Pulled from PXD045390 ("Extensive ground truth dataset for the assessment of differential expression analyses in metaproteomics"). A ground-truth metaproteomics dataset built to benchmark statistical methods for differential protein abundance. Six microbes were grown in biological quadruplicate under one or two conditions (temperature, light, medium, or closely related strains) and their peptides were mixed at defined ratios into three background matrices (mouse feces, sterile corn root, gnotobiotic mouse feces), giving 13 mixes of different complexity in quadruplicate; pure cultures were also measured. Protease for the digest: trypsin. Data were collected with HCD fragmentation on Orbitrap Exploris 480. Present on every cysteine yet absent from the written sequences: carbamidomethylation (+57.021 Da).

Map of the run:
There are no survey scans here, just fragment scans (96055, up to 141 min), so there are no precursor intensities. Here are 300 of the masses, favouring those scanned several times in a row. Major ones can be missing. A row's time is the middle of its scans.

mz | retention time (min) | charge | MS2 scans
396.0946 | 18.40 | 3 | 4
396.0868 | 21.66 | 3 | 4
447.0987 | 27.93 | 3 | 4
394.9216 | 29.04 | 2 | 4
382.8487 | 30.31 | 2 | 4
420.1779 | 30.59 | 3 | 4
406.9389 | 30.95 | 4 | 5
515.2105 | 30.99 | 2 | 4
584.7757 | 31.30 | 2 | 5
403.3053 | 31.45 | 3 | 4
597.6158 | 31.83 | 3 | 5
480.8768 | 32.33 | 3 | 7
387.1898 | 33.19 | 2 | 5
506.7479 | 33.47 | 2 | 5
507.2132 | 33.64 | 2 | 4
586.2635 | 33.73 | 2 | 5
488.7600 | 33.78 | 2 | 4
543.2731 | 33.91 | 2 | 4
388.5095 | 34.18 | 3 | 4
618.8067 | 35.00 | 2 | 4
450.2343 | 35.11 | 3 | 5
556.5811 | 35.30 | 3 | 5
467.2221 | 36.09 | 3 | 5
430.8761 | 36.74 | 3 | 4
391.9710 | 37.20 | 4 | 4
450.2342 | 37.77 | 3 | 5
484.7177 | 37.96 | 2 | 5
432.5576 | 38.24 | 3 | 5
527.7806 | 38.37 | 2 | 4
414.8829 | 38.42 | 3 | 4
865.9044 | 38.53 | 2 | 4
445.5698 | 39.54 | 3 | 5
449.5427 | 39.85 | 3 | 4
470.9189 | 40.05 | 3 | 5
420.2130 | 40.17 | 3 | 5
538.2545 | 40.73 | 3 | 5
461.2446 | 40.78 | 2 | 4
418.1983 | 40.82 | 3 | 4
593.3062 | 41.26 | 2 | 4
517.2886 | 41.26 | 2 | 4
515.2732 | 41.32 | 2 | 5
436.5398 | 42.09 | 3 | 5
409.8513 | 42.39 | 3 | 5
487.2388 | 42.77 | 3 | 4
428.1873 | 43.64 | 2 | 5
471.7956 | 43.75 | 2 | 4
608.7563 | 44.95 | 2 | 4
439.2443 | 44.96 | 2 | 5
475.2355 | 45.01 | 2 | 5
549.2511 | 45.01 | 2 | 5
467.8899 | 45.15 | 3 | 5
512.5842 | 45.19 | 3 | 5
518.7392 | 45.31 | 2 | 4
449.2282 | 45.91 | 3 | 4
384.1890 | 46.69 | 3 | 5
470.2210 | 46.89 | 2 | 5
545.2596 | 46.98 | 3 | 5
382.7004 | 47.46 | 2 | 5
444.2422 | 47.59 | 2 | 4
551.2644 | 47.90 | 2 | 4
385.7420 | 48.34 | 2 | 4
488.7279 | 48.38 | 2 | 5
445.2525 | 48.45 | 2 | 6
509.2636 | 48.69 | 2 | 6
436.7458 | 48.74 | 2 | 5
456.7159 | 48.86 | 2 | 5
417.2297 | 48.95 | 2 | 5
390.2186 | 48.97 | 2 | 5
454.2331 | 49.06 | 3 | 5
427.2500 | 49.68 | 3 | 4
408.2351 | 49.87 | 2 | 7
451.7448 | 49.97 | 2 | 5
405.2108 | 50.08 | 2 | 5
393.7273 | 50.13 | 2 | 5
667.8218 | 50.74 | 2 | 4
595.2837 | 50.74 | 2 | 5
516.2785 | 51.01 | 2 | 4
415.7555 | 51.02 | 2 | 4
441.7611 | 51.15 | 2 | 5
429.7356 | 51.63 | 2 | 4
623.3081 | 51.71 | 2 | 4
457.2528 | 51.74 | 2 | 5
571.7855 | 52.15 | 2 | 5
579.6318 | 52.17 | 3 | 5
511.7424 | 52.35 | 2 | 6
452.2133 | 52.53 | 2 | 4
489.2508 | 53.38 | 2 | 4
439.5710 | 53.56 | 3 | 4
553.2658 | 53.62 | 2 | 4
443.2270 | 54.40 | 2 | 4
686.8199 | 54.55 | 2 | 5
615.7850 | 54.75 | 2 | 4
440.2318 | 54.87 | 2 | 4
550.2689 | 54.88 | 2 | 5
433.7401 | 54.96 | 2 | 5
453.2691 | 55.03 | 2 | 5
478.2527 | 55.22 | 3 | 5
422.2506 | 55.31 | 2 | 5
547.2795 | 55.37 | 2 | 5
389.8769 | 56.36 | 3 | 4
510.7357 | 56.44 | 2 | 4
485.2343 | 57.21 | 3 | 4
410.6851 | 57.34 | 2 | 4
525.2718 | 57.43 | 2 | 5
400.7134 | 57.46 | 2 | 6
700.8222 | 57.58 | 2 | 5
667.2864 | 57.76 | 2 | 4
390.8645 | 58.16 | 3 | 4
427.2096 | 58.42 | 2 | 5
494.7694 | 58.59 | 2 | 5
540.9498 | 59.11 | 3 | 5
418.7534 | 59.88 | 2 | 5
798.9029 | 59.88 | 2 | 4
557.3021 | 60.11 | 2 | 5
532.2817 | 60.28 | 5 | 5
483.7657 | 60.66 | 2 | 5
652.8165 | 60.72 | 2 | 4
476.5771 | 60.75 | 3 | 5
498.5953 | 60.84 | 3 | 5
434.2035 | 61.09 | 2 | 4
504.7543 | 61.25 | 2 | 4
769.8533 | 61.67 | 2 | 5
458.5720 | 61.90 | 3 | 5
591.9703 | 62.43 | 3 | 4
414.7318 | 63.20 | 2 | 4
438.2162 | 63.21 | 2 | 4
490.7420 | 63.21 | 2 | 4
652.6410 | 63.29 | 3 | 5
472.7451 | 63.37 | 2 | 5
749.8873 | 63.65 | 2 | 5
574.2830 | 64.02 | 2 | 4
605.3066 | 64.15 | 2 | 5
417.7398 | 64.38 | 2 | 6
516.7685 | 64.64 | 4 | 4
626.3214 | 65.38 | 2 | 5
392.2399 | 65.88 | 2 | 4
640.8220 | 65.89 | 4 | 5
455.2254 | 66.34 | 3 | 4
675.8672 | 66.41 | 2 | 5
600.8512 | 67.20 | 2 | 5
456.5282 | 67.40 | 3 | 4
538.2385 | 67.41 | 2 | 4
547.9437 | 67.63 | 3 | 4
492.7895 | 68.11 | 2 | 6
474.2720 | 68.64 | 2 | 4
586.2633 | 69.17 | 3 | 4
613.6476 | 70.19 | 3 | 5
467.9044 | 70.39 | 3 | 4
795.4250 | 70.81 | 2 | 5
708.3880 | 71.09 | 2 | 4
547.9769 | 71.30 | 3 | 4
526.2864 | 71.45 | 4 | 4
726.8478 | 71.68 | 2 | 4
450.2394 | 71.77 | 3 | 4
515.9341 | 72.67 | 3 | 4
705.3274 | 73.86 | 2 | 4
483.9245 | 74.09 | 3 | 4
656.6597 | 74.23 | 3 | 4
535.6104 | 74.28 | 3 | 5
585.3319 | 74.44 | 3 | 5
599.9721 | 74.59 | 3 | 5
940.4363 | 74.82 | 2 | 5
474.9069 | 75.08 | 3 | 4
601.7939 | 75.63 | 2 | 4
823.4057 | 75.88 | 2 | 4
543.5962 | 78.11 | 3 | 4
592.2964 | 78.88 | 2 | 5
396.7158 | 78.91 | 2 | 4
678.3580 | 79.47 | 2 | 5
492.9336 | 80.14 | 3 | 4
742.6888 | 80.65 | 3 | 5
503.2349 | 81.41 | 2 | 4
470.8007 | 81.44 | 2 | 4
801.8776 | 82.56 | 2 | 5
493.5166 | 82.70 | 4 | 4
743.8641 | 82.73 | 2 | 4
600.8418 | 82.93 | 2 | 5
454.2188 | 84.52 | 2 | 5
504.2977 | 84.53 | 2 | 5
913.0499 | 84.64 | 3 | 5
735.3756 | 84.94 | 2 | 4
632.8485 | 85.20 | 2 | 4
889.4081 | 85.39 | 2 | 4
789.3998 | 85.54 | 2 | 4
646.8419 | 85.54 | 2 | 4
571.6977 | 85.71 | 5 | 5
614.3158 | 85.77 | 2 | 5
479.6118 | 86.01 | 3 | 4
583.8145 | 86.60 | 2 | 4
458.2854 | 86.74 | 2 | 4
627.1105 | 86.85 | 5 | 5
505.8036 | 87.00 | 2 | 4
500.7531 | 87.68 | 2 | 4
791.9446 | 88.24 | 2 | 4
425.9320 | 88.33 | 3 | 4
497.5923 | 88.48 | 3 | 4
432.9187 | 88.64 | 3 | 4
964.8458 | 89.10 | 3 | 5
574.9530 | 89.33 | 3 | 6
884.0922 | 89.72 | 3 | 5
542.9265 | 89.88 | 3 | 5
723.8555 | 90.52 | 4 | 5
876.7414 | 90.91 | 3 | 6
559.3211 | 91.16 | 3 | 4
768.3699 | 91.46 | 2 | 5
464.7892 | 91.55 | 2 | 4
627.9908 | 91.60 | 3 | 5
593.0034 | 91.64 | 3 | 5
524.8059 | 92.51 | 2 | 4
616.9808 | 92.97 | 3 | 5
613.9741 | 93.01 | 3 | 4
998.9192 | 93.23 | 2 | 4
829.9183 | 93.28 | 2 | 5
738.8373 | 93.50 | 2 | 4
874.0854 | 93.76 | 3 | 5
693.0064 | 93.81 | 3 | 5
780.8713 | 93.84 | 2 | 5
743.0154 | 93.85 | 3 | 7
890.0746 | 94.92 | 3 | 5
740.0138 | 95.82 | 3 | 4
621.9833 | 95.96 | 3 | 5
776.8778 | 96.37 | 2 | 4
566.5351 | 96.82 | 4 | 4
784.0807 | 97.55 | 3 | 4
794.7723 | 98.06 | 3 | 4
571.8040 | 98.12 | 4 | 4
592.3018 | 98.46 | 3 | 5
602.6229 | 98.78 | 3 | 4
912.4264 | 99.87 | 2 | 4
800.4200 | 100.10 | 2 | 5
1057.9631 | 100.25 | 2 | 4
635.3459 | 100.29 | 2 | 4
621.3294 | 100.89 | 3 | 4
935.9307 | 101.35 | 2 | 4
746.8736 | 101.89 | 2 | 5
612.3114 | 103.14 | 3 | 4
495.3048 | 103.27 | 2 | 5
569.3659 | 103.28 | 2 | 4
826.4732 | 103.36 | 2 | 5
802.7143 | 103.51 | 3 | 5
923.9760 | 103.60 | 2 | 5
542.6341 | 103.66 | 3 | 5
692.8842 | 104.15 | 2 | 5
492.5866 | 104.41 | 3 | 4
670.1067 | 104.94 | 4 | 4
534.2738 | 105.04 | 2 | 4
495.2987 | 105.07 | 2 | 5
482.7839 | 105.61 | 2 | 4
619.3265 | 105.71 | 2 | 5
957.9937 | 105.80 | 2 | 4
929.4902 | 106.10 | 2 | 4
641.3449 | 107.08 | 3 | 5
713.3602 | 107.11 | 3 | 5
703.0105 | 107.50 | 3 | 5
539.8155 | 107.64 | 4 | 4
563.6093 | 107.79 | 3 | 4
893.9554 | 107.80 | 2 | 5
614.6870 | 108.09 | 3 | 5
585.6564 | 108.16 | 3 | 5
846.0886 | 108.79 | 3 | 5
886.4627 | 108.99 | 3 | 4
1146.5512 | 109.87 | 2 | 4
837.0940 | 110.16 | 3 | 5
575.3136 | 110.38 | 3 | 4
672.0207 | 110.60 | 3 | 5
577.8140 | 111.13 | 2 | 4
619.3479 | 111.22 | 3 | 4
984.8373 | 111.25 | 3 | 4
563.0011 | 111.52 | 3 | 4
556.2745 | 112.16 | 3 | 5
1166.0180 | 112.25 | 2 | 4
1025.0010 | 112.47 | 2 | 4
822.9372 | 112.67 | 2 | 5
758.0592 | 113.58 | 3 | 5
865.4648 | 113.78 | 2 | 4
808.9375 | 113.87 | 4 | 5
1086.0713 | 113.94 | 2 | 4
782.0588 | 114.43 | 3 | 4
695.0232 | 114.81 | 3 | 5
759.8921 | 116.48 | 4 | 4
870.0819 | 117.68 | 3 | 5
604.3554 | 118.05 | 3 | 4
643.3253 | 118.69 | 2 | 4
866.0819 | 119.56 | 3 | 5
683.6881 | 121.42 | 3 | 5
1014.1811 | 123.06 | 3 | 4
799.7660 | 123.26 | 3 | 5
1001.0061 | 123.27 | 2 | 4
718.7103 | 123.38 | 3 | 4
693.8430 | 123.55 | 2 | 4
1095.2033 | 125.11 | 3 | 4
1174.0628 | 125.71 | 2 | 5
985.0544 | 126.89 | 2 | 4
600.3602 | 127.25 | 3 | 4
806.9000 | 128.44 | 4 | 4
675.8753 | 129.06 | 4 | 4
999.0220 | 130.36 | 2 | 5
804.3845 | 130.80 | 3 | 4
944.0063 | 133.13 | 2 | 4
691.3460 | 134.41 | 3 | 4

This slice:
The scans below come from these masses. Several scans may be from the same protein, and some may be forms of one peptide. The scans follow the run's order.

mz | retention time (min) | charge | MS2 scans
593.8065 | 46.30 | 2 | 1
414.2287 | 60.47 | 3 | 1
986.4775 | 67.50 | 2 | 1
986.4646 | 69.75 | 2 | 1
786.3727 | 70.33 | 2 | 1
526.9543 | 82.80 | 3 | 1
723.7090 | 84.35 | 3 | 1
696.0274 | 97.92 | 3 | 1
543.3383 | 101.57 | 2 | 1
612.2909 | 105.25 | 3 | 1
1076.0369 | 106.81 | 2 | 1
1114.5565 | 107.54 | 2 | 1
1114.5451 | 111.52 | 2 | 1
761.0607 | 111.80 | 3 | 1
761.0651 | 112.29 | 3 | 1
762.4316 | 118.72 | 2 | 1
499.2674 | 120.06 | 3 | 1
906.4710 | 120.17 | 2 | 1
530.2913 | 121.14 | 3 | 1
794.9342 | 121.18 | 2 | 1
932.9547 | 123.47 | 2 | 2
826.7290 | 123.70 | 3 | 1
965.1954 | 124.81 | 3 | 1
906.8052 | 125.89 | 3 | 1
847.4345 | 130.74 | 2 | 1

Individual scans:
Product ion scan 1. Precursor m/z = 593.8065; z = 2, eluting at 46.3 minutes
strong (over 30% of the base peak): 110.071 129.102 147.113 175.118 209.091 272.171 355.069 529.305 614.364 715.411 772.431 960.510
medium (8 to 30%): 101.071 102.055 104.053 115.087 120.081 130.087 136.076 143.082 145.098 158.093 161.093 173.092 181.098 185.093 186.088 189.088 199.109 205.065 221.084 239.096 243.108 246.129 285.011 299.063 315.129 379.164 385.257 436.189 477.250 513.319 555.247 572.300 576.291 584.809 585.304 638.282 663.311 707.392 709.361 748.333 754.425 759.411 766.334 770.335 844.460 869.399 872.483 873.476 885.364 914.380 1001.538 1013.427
Sequence: EPSTGTTQIPR
Reliability: 0.99
Fragment ions: Imm-Q 101.071 | a(1) 102.055 | y(1)-NH3 158.093 | y(1) 175.118 | a(2) 199.109 | b(2)-H2O 209.091 | y(2) 272.171 | y(3) 385.257 | y(4) 513.319 | b(6)-H2O 555.247 | precursor-H2O++ 584.809 | precursor-NH3++ 585.304 | y(5) 614.364 | y(6) 715.411 | y(7)-H2O 754.425 | y(7) 772.431 | y(8) 873.476 | y(9) 960.510

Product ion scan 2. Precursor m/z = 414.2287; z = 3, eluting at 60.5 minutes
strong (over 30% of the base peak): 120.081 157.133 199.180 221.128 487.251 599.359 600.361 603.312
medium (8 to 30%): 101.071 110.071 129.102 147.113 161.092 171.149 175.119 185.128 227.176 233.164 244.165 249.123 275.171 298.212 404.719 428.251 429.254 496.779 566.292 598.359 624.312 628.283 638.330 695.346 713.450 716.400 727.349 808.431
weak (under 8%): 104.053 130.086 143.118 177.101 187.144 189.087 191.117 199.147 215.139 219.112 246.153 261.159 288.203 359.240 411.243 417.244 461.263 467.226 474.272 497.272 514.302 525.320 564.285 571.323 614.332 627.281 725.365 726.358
Sequence: TFAIIAHPDAGK
Reliability: 0.99
Fragment ions: Imm-H 110.071 | Imm-F 120.081 | y(1)-H2O 129.102 | y(1)-NH3 130.086 | y(1) 147.113 | a(2) 221.128 | b(2) 249.123 | y(3) 275.171 | internal-AII 298.212 | y(8)++ 404.719 | y(9)++ 461.263 | y(5) 487.251 | y(10)++ 496.779 | b(6)-H2O 599.359 | y(6) 624.312 | y(7) 695.346 | y(8) 808.431

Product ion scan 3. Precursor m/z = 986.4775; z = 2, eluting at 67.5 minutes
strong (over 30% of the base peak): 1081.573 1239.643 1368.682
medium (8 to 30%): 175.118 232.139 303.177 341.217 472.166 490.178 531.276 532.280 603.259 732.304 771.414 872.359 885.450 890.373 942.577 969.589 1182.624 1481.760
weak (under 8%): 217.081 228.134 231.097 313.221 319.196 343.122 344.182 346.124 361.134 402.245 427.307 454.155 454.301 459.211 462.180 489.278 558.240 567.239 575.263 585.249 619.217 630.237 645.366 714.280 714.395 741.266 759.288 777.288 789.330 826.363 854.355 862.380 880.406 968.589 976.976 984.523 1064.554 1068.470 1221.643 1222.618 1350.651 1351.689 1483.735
Sequence: GSDTEIEGTPVNGPQSVAGR with an M+1 precursor
Reliability: 0.99
Fragment ions: y(1) 175.118 | internal-DT 217.081 | internal-VAG 228.134 | internal-TE 231.097 | y(2) 232.139 | y(3) 303.177 | b(4)-H2O 343.122 | internal-TEI 344.182 | internal-DTE 346.124 | b(4) 361.134 | y(4) 402.245 | internal-DTEI 459.211 | a(5) 462.180 | b(5)-H2O 472.166 | y(5) 489.278 | b(5) 490.178 | y(11)-H2O++ 532.280 | a(6) 575.263 | b(6)-H2O 585.249 | b(6) 603.259 | y(7) 714.395 | b(7) 732.304 | y(8) 771.414 | b(8) 789.330 | a(9) 862.380 | b(9)-H2O 872.359 | y(9) 885.450 | b(9) 890.373 | precursor-H2O++ 976.976 | y(10) 984.523 | y(11)-NH3 1064.554 | b(11)-H2O 1068.470 | y(11) 1081.573 | y(12) 1182.624 | y(13)-H2O 1221.643 | y(13)-NH3 1222.618 | y(13) 1239.643 | y(14) 1368.682 | y(15) 1481.760

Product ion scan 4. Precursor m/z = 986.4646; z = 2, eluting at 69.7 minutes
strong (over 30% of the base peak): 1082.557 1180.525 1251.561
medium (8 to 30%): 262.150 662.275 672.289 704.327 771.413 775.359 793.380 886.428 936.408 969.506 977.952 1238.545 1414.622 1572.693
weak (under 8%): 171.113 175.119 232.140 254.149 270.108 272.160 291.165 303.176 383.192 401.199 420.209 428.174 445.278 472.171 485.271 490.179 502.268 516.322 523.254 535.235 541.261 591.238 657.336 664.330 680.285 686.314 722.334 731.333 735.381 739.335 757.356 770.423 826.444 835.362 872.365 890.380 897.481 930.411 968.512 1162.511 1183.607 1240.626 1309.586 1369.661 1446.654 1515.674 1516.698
Sequence: GSDTEIEGTPVN[Deamidated]GPQSVAGR
Reliability: 0.99
Fragment ions: y(1) 175.119 | y(2) 232.140 | y(3) 303.176 | b(5)-H2O 472.171 | b(5) 490.179 | y(8) 771.413 | b(9)-H2O 872.365 | y(9) 886.428 | b(9) 890.380 | precursor-NH3++ 977.952 | y(11) 1082.557 | y(12) 1183.607 | y(13) 1240.626 | y(14) 1369.661

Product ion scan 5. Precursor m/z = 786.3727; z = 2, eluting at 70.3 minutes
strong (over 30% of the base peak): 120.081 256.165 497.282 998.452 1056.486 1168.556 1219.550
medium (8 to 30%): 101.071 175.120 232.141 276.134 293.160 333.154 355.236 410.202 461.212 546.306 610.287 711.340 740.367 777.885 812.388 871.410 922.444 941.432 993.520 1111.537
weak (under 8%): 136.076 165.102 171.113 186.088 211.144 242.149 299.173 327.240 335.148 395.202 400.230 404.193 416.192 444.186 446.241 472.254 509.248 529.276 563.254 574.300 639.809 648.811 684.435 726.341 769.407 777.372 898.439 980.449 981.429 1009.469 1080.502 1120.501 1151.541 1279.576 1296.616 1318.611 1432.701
Sequence: AGFQGLGETTTNYGR
Reliability: 0.99
Fragment ions: a(2) 101.071 | Imm-F 120.081 | Imm-Y 136.076 | internal-GL 171.113 | y(1) 175.120 | internal-QG 186.088 | y(2) 232.141 | b(3) 276.134 | internal-QGL 299.173 | internal-GFQ 333.154 | y(3) 395.202 | b(4) 404.193 | b(5)-NH3 444.186 | internal-FQGL 446.241 | b(5) 461.212 | y(4) 509.248 | a(6) 546.306 | b(6) 574.300 | y(5) 610.287 | y(12)-H2O++ 639.809 | y(12)++ 648.811 | y(6) 711.340 | precursor-H2O++ 777.372 | y(7) 812.388 | y(8) 941.432 | y(9)-H2O 980.449 | y(9)-NH3 981.429 | y(9) 998.452 | y(10) 1111.537 | y(11)-NH3 1151.541 | y(11) 1168.556 | y(12) 1296.616

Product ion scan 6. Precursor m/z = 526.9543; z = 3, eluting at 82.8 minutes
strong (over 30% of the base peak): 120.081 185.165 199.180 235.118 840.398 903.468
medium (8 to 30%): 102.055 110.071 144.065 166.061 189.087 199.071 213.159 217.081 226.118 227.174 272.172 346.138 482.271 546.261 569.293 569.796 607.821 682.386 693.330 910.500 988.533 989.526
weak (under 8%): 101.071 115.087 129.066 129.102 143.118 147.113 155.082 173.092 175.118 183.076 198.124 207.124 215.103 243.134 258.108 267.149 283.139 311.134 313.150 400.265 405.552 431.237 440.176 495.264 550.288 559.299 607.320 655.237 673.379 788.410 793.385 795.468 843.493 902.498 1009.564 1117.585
Sequence: ILVDPHPDNAFAIR with an M+1 precursor
Reliability: 0.45
Close rivals: anything else [0.55]
Fragment ions: Imm-H 110.071 | Imm-F 120.081 | y(1) 175.118 | a(2) 199.180 | b(2) 227.174 | y(10)++ 569.293 | y(10)++ 13C 569.796 | y(7)-H2O 788.410 | y(8) 903.468

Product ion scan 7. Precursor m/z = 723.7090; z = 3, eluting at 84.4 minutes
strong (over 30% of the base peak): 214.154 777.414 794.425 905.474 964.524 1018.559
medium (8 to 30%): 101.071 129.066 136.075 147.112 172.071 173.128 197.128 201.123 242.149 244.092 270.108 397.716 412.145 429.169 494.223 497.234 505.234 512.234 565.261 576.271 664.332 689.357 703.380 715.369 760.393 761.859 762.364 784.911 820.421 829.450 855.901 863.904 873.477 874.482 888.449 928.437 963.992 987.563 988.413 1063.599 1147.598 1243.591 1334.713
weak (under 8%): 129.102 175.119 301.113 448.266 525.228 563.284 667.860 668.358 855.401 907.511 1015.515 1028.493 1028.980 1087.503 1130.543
Sequence: QLADTAYAGDVVGIPNHGTLR with an M+1 precursor
Reliability: 0.99
Fragment ions: a(1) 101.071 | internal-AG 129.066 | Imm-Y 136.075 | y(1) 175.119 | a(2) 214.154 | b(2) 242.149 | internal-AGD 244.092 | y(7)++ 397.716 | b(5)-NH3 512.234 | y(13)++ 667.860 | y(13)++ 13C 668.358 | y(14)++ 703.380 | y(15)++ 784.911 | y(7) 794.425 | y(8) 907.511 | y(19)++ 963.992 | y(9) 964.524 | y(10) 1063.599 | b(11)-H2O 1087.503 | b(13)-H2O 1243.591 | y(13) 1334.713

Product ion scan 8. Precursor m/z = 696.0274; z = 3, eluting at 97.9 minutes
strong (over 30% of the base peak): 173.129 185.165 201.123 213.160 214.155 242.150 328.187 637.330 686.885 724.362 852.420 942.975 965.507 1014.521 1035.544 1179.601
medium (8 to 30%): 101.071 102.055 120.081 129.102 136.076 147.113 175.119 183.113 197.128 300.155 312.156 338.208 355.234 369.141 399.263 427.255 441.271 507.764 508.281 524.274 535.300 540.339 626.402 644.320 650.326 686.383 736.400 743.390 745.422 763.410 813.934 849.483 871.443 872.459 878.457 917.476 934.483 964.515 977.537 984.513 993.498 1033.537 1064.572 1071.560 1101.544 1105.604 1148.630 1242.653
Sequence: VTEEALAEHQTLLDAFAAR with an M+1 precursor
Reliability: 0.99
Fragment ions: Imm-Q 101.071 | Imm-E 102.055 | Imm-F 120.081 | a(2) 173.129 | y(1) 175.119 | b(2)-H2O 183.113 | b(2) 201.123 | internal-LDA 300.155 | b(3)-H2O 312.156 | y(5) 535.300 | y(6) 650.326 | y(7) 763.410 | y(15)++ 813.934 | y(16)++ 878.457 | y(17)++ 942.975 | y(9) 977.537 | y(18)++ 993.498 | y(10) 1105.604 | y(11) 1242.653

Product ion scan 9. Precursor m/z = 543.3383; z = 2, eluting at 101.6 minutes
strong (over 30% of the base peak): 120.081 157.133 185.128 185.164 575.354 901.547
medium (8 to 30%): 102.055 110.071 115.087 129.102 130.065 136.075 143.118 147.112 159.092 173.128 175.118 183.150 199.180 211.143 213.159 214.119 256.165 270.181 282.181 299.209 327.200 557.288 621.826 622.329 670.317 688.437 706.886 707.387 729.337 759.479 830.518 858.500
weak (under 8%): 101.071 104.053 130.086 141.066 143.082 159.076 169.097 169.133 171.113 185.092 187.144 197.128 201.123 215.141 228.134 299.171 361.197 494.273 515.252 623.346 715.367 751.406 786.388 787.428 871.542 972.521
Sequence: AIAAAIPLAFK
Reliability: 0.99
Fragment ions: internal-AA-CO 115.087 | Imm-F 120.081 | y(1)-H2O 129.102 | y(1)-NH3 130.086 | internal-AA 143.082 | y(1) 147.112 | a(2) 157.133 | internal-IP-CO 183.150 | b(2) 185.128 | internal-IP 211.143 | internal-AAA 214.119 | b(3) 256.165 | internal-AIP 282.181 | a(4) 299.209 | b(4) 327.200 | y(5) 575.354 | y(6) 688.437 | y(7) 759.479 | y(8) 830.518 | y(9) 901.547

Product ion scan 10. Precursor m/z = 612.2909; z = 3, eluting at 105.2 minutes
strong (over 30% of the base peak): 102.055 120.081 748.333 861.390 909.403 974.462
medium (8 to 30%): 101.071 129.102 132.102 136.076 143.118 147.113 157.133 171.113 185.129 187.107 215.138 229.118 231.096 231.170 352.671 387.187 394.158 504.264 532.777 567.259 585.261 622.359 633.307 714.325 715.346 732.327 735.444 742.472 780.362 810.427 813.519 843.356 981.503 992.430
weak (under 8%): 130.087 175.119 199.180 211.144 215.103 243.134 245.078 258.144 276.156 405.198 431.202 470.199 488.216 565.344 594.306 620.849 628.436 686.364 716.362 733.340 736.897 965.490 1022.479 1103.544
Sequence: ESRDPFEILDEVEEK
Reliability: 0.90
Fragment ions: a(1) 102.055 | Imm-F 120.081 | y(1)-H2O 129.102 | y(1)-NH3 130.087 | y(1) 147.113 | internal-EI-CO 215.138 | internal-LD 229.118 | internal-EI 243.134 | internal-DE 245.078 | y(2)-H2O 258.144 | y(2) 276.156 | y(3)-H2O 387.187 | y(3) 405.198 | b(4)-H2O 470.199 | b(4) 488.216 | y(4) 504.264 | b(5)-H2O 567.259 | b(5) 585.261 | y(5) 633.307 | b(6)-H2O 714.325 | b(6) 732.327 | y(6) 748.333 | b(13)++ 780.362 | b(7)-H2O 843.356 | b(8) 974.462 | y(9) 1103.544

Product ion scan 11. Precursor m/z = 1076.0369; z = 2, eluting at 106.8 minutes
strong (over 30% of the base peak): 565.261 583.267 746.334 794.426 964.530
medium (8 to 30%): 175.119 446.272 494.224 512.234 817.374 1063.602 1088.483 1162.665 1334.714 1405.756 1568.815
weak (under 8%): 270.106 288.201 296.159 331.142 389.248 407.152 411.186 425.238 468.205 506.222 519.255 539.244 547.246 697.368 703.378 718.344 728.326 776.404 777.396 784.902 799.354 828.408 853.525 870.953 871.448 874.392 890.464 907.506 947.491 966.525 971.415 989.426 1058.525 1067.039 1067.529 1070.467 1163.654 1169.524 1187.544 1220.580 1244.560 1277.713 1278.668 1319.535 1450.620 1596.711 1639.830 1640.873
Sequence: [Gln->pyro-Glu]-QLADTAYAGDVVGIPNHGTLR
Reliability: 0.90
Fragment ions: y(1) 175.119 | y(2) 288.201 | b(3) 296.159 | y(3) 389.248 | internal-YAGD 407.152 | b(4) 411.186 | y(4) 446.272 | b(5)-H2O 494.224 | b(5) 512.234 | b(6)-H2O 565.261 | b(6) 583.267 | y(6) 697.368 | y(14)++ 703.378 | b(7)-H2O 728.326 | b(7) 746.334 | y(7)-H2O 776.404 | y(7)-NH3 777.396 | y(15)++ 784.902 | y(7) 794.426 | b(8)-H2O 799.354 | b(8) 817.374 | y(17)++ 870.953 | y(17)++ 13C 871.448 | b(9) 874.392 | y(8) 907.506 | y(9)-NH3 947.491 | y(9) 964.530 | b(10)-H2O 971.415 | b(10) 989.426 | y(10) 1063.602 | precursor-H2O++ 1067.039 | precursor-NH3++ 1067.529 | b(11)-H2O 1070.467 | b(11) 1088.483 | y(11) 1162.665 | b(12)-H2O 1169.524 | b(12) 1187.544 | b(13) 1244.560 | y(12) 1277.713 | y(13) 1334.714 | y(14) 1405.756 | y(15) 1568.815 | y(16) 1639.830

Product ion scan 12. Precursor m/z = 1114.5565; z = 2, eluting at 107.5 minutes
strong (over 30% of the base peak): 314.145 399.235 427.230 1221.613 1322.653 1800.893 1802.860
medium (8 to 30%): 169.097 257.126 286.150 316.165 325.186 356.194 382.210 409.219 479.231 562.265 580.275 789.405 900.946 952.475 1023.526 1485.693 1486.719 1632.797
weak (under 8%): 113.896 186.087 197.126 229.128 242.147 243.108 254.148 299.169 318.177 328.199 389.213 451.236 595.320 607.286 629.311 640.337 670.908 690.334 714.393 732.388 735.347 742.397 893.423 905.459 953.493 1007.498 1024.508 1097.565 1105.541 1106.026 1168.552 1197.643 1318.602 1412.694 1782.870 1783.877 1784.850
Sequence: AGGAGIPAFYTPTAYGTELANGK with an M+1 precursor
Reliability: 0.99
Fragment ions: internal-PA 169.097 | b(3) 186.087 | a(4) 229.128 | internal-ANG 243.108 | b(4) 257.126 | a(5) 286.150 | internal-LAN 299.169 | b(5) 314.145 | internal-PAF 316.165 | y(3) 318.177 | internal-LANG 356.194 | y(4) 389.213 | a(6) 399.235 | b(6)-H2O 409.219 | b(6) 427.230 | internal-PAFY 479.231 | internal-PAFYT 580.275 | b(8) 595.320 | a(9) 714.393 | y(7) 732.388 | b(9) 742.397 | y(8) 789.405 | y(17)++ 900.946 | b(10) 905.459 | y(9) 952.475 | y(10) 1023.526 | precursor-NH3++ 1105.541 | y(12) 1221.613 | y(13) 1322.653 | y(14) 1485.693 | y(15) 1632.797 | y(17)-H2O 1782.870 | y(17)-NH3 1783.877 | y(17) 1800.893

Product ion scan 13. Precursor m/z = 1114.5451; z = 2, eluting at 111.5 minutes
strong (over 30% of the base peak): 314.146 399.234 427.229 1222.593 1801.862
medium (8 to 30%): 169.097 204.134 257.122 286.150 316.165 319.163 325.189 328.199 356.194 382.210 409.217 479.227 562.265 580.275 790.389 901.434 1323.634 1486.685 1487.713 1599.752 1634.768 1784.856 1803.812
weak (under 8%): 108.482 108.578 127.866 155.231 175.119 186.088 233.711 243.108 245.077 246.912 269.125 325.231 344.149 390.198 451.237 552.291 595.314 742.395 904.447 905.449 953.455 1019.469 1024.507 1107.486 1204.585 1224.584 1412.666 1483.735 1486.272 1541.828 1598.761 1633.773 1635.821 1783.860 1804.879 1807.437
Sequence: AGGAGIPAFYTPTAYGTELADGK
Reliability: 0.99
Fragment ions: internal-PA 169.097 | b(3) 186.088 | y(2) 204.134 | internal-GGAG 243.108 | b(4) 257.122 | a(5) 286.150 | b(5) 314.146 | internal-PAF 316.165 | y(3) 319.163 | y(4) 390.198 | a(6) 399.234 | b(6)-H2O 409.217 | b(6) 427.229 | internal-PAFY 479.227 | internal-PAFYT 580.275 | b(8) 595.314 | b(9) 742.395 | y(8) 790.389 | y(17)++ 901.434 | b(10) 905.449 | y(9) 953.455 | b(13) 1204.585 | y(12) 1222.593 | y(13) 1323.634 | y(14) 1486.685 | y(15) 1633.773 | y(15) 13C 1634.768 | y(17)-H2O 1783.860 | y(17)-NH3 1784.856 | y(17) 1801.862

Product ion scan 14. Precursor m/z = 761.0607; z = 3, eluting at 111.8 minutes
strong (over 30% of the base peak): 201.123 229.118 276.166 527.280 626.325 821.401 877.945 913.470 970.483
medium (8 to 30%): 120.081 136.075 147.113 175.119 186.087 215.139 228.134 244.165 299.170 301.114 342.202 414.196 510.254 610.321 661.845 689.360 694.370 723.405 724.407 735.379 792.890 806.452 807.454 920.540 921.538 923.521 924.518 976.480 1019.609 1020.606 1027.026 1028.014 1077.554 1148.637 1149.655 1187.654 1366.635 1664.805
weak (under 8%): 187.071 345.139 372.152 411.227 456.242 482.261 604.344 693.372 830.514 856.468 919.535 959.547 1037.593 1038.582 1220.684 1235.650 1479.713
Sequence: DLINALGDFAPPPRDQVADTR
Reliability: 0.99
Fragment ions: Imm-F 120.081 | y(1) 175.119 | internal-NA 186.087 | a(2) 201.123 | internal-IN 228.134 | b(2) 229.118 | y(2) 276.166 | internal-INA 299.170 | b(3) 342.202 | internal-DQVA 414.196 | b(4) 456.242 | b(5)-NH3 510.254 | b(5) 527.280 | y(11)++ 626.325 | y(12)++ 661.845 | y(6) 689.360 | y(13)++ 735.379 | y(14)++ 792.890 | y(15)++ 821.401 | y(16)++ 877.945 | y(17)++ 913.470 | y(18)++ 970.483 | y(19)++ 1027.026
Further peaks fit a co-eluting peptide: DANAEVILNQLYR (2+), giving b(2) 187.071 | b(3) 301.114 | b(4) 372.152 | y(6) 806.452 | y(7) 919.535

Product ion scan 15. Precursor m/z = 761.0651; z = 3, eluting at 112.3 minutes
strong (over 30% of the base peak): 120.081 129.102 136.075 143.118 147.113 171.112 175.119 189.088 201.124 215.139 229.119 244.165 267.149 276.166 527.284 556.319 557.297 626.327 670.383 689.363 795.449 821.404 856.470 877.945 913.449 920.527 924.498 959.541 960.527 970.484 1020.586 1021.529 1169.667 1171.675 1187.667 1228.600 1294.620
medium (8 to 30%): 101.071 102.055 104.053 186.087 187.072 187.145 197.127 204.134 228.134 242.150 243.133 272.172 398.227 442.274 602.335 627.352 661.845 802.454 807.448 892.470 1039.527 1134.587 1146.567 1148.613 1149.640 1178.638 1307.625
Same precursor as scan 14 and at about the same time. Recurring here: scan 14's y(1), y(2), y(6), y(11)++, y(12)++, y(15)++, y(16)++ and y(18)++.
Sequence: DLINALGDFAPPPRDQVADTR
Reliability: 0.90
Fragment ions: Imm-Q 101.071 | Imm-F 120.081 | y(1) 175.119 | a(2) 201.124 | b(2) 229.119 | internal-ALG 242.150 | y(2) 276.166 | b(5) 527.284 | y(11)++ 626.327 | y(12)++ 661.845 | y(6) 689.363 | y(15)++ 821.404 | y(16)++ 877.945 | y(18)++ 970.484 | y(9)-H2O 1039.527

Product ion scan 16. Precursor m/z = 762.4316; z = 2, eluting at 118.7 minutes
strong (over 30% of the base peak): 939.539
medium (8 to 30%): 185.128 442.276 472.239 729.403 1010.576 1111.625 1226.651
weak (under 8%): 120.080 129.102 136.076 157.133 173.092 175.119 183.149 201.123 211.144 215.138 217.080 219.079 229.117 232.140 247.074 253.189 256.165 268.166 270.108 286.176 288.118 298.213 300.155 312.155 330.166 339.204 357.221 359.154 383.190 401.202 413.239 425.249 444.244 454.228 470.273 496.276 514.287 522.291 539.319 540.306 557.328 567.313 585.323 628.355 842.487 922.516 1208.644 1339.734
Sequence: LALDTAPITWPIGR
Reliability: 0.99
Fragment ions: a(2) 157.133 | internal-TA 173.092 | y(1) 175.119 | internal-PI-CO 183.149 | b(2) 185.128 | internal-LD-CO 201.123 | internal-PI 211.144 | internal-IT 215.138 | internal-DT 217.080 | internal-LD 229.117 | y(2) 232.140 | internal-PIG 268.166 | internal-DTA-H2O 270.108 | internal-DTA 288.118 | b(3) 298.213 | internal-ALD 300.155 | internal-LDT-H2O 312.155 | internal-LDT 330.166 | internal-ALDT 401.202 | b(4) 413.239 | y(4)-NH3 425.249 | y(4) 442.276 | y(8)++ 470.273 | b(5)-H2O 496.276 | b(5) 514.287 | a(6) 557.328 | b(6)-H2O 567.313 | b(6) 585.323 | y(5) 628.355 | y(6) 729.403 | y(7) 842.487 | y(8)-NH3 922.516 | y(8) 939.539 | y(9) 1010.576 | y(10) 1111.625 | y(11)-H2O 1208.644 | y(11) 1226.651 | y(12) 1339.734

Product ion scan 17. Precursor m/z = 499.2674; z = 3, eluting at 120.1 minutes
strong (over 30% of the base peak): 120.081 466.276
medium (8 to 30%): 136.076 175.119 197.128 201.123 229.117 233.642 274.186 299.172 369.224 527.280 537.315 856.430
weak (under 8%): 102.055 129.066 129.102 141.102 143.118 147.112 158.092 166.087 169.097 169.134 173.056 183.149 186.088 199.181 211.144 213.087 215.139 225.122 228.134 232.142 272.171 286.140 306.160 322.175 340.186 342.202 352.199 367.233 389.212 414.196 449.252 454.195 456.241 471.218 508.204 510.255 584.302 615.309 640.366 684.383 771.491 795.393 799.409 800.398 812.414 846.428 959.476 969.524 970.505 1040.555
Relative to scan 14, this peptide measures about 785.38 Da lighter. Recurring here: scan 14's b(2), b(3), b(4), b(5) and y(1). Moved by the same mass, divided by the ion's charge: scan 14's y(11)++ to 233.642 (y(4)++ here).
Sequence: DLINALGDFAPPPR
Reliability: 0.99
Fragment ions: Imm-F 120.081 | internal-AP-CO 141.102 | y(1)-NH3 158.092 | internal-AP 169.097 | internal-GD 173.056 | y(1) 175.119 | internal-NA 186.088 | a(2) 201.123 | internal-IN 228.134 | b(2) 229.117 | y(4)++ 233.642 | y(2) 272.171 | internal-LGD 286.140 | internal-INA 299.172 | b(3) 342.202 | y(3)-NH3 352.199 | y(3) 369.224 | y(4)-NH3 449.252 | b(4) 456.241 | y(4) 466.276 | b(5)-NH3 510.255 | b(5) 527.280 | y(5) 537.315 | b(6) 640.366 | y(6) 684.383 | b(8)-NH3 795.393 | y(7) 799.409 | b(8) 812.414 | y(8) 856.430 | b(9) 959.476 | y(10) 1040.555

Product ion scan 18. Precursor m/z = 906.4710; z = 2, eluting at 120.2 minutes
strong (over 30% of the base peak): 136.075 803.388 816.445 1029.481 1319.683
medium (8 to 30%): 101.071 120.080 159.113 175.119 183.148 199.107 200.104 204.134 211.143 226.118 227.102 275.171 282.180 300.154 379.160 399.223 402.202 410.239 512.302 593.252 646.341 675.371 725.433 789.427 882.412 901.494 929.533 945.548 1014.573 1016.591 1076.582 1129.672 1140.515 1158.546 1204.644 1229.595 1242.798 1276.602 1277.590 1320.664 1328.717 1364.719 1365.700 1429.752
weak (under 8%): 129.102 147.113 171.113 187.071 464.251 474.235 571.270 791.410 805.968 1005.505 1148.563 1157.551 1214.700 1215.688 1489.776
Sequence: GTYGIDQFIGIEELAGK with an M+1 precursor
Reliability: 0.99
Fragment ions: Imm-Q 101.071 | Imm-F 120.080 | y(1)-H2O 129.102 | Imm-Y 136.075 | y(1) 147.113 | y(2) 204.134 | y(3) 275.171 | internal-GIE 300.154 | b(4) 379.160 | b(5)-H2O 474.235 | y(6) 646.341 | y(8) 816.445 | y(9) 929.533 | b(11)-NH3 1148.563 | y(11) 1204.644 | b(12)-NH3 1277.590 | y(12) 1319.683 | y(14) 1489.776

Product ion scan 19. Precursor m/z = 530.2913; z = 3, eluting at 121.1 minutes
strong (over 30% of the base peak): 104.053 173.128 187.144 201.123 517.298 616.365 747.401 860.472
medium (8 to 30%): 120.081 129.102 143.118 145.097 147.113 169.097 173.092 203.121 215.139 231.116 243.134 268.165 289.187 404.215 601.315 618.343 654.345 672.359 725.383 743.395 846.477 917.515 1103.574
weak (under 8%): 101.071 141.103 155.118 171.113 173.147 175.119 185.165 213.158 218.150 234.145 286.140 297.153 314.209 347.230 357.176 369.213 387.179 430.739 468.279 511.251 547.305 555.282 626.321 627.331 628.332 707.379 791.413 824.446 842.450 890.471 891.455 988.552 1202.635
Sequence: TLTAVDAAVMVIDAAK
Reliability: 0.99
Fragment ions: Imm-M 104.053 | y(1)-H2O 129.102 | internal-AV-CO 143.118 | y(3)++ 145.097 | y(1) 147.113 | internal-AV 171.113 | internal-TA 173.092 | internal-VI-CO 185.165 | a(2) 187.144 | y(2)-NH3 201.123 | internal-VM-CO 203.121 | internal-VI 213.158 | b(2) 215.139 | y(2) 218.150 | internal-VM 231.116 | internal-AVD 286.140 | y(3) 289.187 | internal-AVDA 357.176 | b(4)-H2O 369.213 | y(4) 404.215 | b(5)-H2O 468.279 | y(5) 517.298 | b(6) 601.315 | y(6) 616.365 | y(13)-H2O++ 628.332 | b(7)-H2O 654.345 | b(7) 672.359 | b(8)-H2O 725.383 | b(8) 743.395 | y(7) 747.401 | b(9)-H2O 824.446 | b(9) 842.450 | y(8) 846.477 | y(9) 917.515 | y(10) 988.552 | y(11) 1103.574 | y(12) 1202.635

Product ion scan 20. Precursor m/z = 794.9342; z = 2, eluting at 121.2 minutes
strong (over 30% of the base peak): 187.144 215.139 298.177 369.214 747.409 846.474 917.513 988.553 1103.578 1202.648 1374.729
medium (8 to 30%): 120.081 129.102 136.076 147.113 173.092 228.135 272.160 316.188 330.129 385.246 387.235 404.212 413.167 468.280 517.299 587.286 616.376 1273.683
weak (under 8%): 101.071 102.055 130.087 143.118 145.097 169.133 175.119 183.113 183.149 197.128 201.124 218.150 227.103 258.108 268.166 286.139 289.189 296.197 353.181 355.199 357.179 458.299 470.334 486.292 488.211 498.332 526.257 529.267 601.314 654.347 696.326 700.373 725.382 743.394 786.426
The same neutral mass as scan 19, in a different charge state and at about the same time. Shared peaks include scan 19's y(4), y(5), y(7), y(8), y(9), y(10), y(11) and y(12).
Sequence: TLTAVDAAVMVIDAAK
Reliability: 0.99
Fragment ions: y(1)-H2O 129.102 | y(1)-NH3 130.087 | internal-TA-CO 145.097 | y(1) 147.113 | internal-TA 173.092 | a(2) 187.144 | b(2)-H2O 197.128 | y(2)-NH3 201.124 | b(2) 215.139 | y(2) 218.150 | internal-DAA 258.108 | y(3)-NH3 272.160 | internal-AVD 286.139 | y(3) 289.189 | b(3)-H2O 298.177 | b(3) 316.188 | internal-AVDA 357.179 | b(4)-H2O 369.214 | internal-LTAV 385.246 | y(4) 404.212 | a(5) 458.299 | b(5)-H2O 468.280 | b(5) 486.292 | y(5) 517.299 | b(6) 601.314 | b(7)-H2O 654.347 | b(8)-H2O 725.382 | b(8) 743.394 | y(7) 747.409 | precursor-NH3++ 786.426 | y(8) 846.474 | y(9) 917.513 | y(10) 988.553 | y(11) 1103.578 | y(12) 1202.648 | y(13) 1273.683 | y(14) 1374.729

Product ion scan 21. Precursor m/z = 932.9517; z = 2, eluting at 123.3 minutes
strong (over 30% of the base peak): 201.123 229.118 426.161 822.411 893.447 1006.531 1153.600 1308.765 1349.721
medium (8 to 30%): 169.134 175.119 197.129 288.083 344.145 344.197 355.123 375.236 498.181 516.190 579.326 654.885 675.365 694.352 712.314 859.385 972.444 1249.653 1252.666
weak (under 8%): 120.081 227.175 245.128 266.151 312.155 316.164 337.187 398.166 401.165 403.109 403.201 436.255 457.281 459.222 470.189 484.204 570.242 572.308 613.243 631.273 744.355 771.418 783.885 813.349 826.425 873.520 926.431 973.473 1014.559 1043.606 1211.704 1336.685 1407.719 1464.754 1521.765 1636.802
Sequence: DLDGDPVFLAQDGFSLR
Reliability: 0.90
Fragment ions: Imm-F 120.081 | internal-PV-CO 169.134 | y(1) 175.119 | internal-PV 197.129 | a(2) 201.123 | b(2) 229.118 | internal-DGD 288.083 | internal-DPV 312.155 | b(3) 344.145 | internal-PVF 344.197 | y(3) 375.236 | b(4) 401.165 | internal-PVFL 457.281 | internal-DPVF 459.222 | b(5)-H2O 498.181 | b(5) 516.190 | y(5) 579.326 | b(6) 613.243 | y(12)++ 675.365 | y(6) 694.352 | b(7) 712.314 | y(7) 822.411 | b(8) 859.385 | y(8) 893.447 | y(9) 1006.531 | y(10) 1153.600 | y(11) 1252.666 | y(12) 1349.721 | y(13) 1464.754 | y(14) 1521.765 | y(15) 1636.802
Further peaks fit a co-eluting peptide: ITPFASPLLLGFDAM[Oxidation]EK (2+), giving y(7) 813.349 | y(8) 926.431 | y(11) 1249.653 | y(12) 1336.685 | y(13) 1407.719

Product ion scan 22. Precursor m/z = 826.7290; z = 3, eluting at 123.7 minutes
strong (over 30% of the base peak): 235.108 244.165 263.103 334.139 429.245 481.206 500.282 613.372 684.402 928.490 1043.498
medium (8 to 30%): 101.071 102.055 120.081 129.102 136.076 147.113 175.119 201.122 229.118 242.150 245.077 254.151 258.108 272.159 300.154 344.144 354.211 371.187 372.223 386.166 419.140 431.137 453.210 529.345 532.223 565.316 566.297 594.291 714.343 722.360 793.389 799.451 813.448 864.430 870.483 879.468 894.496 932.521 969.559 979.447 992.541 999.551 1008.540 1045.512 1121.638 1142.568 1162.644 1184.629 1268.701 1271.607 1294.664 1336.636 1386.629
Sequence: DFAFIQAADLDEVDDEALAGQPK
Reliability: 0.99
Fragment ions: Imm-Q 101.071 | Imm-E 102.055 | Imm-F 120.081 | y(1)-H2O 129.102 | y(1) 147.113 | internal-DL 229.118 | a(2) 235.108 | internal-IQ 242.150 | y(2) 244.165 | internal-DE 245.077 | internal-AAD 258.108 | b(2) 263.103 | internal-ADL 300.154 | b(3) 334.139 | internal-DLD 344.144 | y(3)-H2O 354.211 | y(3) 372.223 | internal-QAAD 386.166 | y(4) 429.245 | a(4) 453.210 | b(4) 481.206 | y(5) 500.282 | a(5) 566.297 | b(5) 594.291 | y(6) 613.372 | y(7) 684.402 | b(6) 722.360 | b(7) 793.389 | y(8) 813.448 | b(8) 864.430 | b(9) 979.447 | y(10) 1043.498 | y(11) 1142.568 | y(12) 1271.607 | y(13) 1386.629
Further peaks fit a co-eluting peptide: ISALGELVAPLEEIAK (2+), giving b(2) 201.122 | b(3) 272.159 | y(7) 799.451 | y(9) 969.559 | y(12) 1268.701

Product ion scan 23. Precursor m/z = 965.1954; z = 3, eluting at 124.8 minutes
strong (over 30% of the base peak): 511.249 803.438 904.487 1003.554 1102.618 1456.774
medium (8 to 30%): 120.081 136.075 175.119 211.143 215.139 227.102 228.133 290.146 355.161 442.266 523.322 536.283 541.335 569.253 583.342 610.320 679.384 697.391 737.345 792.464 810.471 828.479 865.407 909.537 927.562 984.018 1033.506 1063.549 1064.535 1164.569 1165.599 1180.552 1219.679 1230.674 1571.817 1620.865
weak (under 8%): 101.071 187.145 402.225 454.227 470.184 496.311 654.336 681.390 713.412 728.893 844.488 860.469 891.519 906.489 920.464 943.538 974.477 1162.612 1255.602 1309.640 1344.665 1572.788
Sequence: TIVQVSSIVPAGGIDPEQVVTPGIFVDR
Reliability: 0.99
Fragment ions: Imm-Q 101.071 | Imm-F 120.081 | y(1) 175.119 | a(2) 187.145 | b(2) 215.139 | internal-PE 227.102 | internal-VQ 228.133 | y(2) 290.146 | internal-PEQ 355.161 | y(7)++ 402.225 | b(4) 442.266 | internal-PEQV 454.227 | internal-DPEQ 470.184 | internal-PAGGID 511.249 | b(5)-H2O 523.322 | y(4) 536.283 | b(5) 541.335 | b(7)-H2O 697.391 | y(13)++ 728.893 | y(7) 803.438 | b(8)-H2O 810.471 | b(8) 828.479 | y(8) 904.487 | b(9)-H2O 909.537 | b(9) 927.562 | y(19)++ 984.018 | y(9) 1003.554 | y(10) 1102.618 | y(11) 1230.674 | y(13) 1456.774 | y(14) 1571.817

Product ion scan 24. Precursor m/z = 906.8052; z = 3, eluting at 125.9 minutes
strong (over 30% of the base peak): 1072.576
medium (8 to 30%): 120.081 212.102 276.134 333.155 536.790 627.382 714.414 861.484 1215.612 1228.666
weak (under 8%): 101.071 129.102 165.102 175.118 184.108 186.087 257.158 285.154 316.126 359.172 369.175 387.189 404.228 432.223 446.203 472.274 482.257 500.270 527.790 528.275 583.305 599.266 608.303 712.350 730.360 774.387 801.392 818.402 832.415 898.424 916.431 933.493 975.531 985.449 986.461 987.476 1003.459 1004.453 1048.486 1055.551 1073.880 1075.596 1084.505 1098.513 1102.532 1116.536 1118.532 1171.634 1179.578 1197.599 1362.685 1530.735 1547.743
Sequence: IGDTLTEGESLVFQGVPNFSPEILR
Reliability: 0.99
Fragment ions: Imm-Q 101.071 | Imm-F 120.081 | y(1) 175.118 | internal-PN-CO 184.108 | internal-QG 186.087 | internal-PN 212.102 | y(4)-NH3++ 257.158 | internal-FQ 276.134 | internal-QGV 285.154 | internal-FQG 333.155 | internal-PNF 359.172 | b(4)-H2O 369.175 | b(4) 387.189 | internal-VFQG 432.223 | internal-PNFS 446.203 | a(5) 472.274 | b(5)-H2O 482.257 | b(5) 500.270 | y(9)-H2O++ 527.790 | y(9)-NH3++ 528.275 | y(9)++ 536.790 | b(6)-H2O 583.305 | y(5) 627.382 | b(7)-H2O 712.350 | y(6) 714.414 | b(7) 730.360 | y(7) 861.484 | b(9)-H2O 898.424 | b(9) 916.431 | y(8) 975.531 | b(10)-H2O 985.449 | b(10) 1003.459 | y(9)-NH3 1055.551 | y(9) 1072.576 | b(11)-H2O 1098.513 | b(11) 1116.536 | y(10) 1171.634 | b(12)-H2O 1197.599 | b(12) 1215.612 | y(11) 1228.666 | b(13) 1362.685 | b(15)-NH3 1530.735 | b(15) 1547.743

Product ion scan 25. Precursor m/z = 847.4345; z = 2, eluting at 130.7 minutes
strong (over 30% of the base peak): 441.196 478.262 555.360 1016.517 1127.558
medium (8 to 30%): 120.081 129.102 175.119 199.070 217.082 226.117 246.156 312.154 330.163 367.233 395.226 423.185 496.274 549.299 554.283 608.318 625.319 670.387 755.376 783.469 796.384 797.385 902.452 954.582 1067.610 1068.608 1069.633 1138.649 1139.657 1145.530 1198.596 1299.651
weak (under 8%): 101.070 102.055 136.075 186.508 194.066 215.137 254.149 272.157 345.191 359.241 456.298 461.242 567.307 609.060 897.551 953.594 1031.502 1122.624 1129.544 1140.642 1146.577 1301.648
Sequence: [Gln->pyro-Glu]-QLGLTAPQFFFASQR
Reliability: 0.99
Fragment ions: Imm-Q 101.070 | Imm-F 120.081 | y(1) 175.119 | a(3) 254.149 | internal-GLT 272.157 | a(4) 367.233 | b(4) 395.226 | y(4) 461.242 | b(5)-H2O 478.262 | b(5) 496.274 | b(6)-H2O 549.299 | b(6) 567.307 | y(5) 608.318 | y(6) 755.376 | y(7) 902.452 | y(9) 1127.558 | y(10) 1198.596 | y(11) 1299.651

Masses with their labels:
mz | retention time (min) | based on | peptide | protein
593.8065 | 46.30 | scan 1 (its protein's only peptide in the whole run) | EPSTGTTQIPR | GntR family transcriptional regulator (Q1M3L4) (rests on one peptide)
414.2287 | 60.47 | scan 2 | TFAIIAHPDAGK | prfC
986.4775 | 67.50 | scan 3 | GSDTEIEGTPVNGPQSVAGR with an M+1 precursor | prfC
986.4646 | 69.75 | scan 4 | GSDTEIEGTPVN[Deamidated]GPQSVAGR | prfC
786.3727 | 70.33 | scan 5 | AGFQGLGETTTNYGR | Acetyltransferase (Q1MNB4)
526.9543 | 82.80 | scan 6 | ILVDPHPDNAFAIR with an M+1 precursor (only a guess) | Acetyltransferase (Q1MNB4), if the peptide is right
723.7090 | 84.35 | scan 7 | QLADTAYAGDVVGIPNHGTLR with an M+1 precursor | prfC
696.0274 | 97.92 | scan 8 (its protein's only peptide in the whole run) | VTEEALAEHQTLLDAFAAR with an M+1 precursor | GntR family transcriptional regulator (Q1M3L4) (rests on one peptide)
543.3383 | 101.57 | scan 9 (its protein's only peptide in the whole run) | AIAAAIPLAFK | mutY (rests on one peptide)
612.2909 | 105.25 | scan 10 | ESRDPFEILDEVEEK | prfC
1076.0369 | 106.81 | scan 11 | [Gln->pyro-Glu]-QLADTAYAGDVVGIPNHGTLR | prfC
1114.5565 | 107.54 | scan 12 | AGGAGIPAFYTPTAYGTELANGK with an M+1 precursor | pcaI
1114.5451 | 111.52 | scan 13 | AGGAGIPAFYTPTAYGTELADGK | pcaI (or a close relative)
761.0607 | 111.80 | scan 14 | DLINALGDFAPPPRDQVADTR | prfC
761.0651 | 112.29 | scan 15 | DLINALGDFAPPPRDQVADTR | prfC
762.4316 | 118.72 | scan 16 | LALDTAPITWPIGR | prfC
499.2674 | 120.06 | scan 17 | DLINALGDFAPPPR | prfC
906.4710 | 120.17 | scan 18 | GTYGIDQFIGIEELAGK with an M+1 precursor | Acetyltransferase (Q1MNB4)
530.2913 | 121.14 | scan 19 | TLTAVDAAVMVIDAAK | prfC
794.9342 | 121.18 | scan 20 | TLTAVDAAVMVIDAAK | prfC
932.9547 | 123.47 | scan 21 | DLDGDPVFLAQDGFSLR | prfC
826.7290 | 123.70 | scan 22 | DFAFIQAADLDEVDDEALAGQPK | Acetyltransferase (Q1MNB4)
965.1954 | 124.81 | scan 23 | TIVQVSSIVPAGGIDPEQVVTPGIFVDR | pcaI
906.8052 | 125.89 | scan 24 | IGDTLTEGESLVFQGVPNFSPEILR | prfC
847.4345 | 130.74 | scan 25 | [Gln->pyro-Glu]-QLGLTAPQFFFASQR | prfC

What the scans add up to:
- Scans 1 and 8: 2 peptides of GntR family transcriptional regulator (pRL120600, Q1M3L4, Rhizobium johnstonii). These scans cover residues 8-18 and 187-205 of its 232 residues.
- Scans 2, 3, 4, 7, 10, 11, 14, 15, 16, 17, 19, 20, 21, 24 and 25: 11 peptides of Peptide chain release factor 3 (prfC, Q1MMG5, Rhizobium johnstonii). These scans cover residues 14-25, 101-116, 146-174, 191-210, 259-279, 331-391 and 488-504 of its 527 residues.
- Scans 5, 18 and 22: 3 peptides of Acetyltransferase (RL0050, Q1MNB4, Rhizobium johnstonii). These scans cover residues 63-102 and 142-156 of its 170 residues. Scan 6 may belong here too.
- Scans 12, 13 and 23: 3 peptides of 3-oxoadipate CoA-transferase subunit A (pcaI, Q1M6A0, Rhizobium johnstonii). These scans cover residues 111-133 and 187-214 of its 235 residues. 1 of the peptides could also come from a close relative.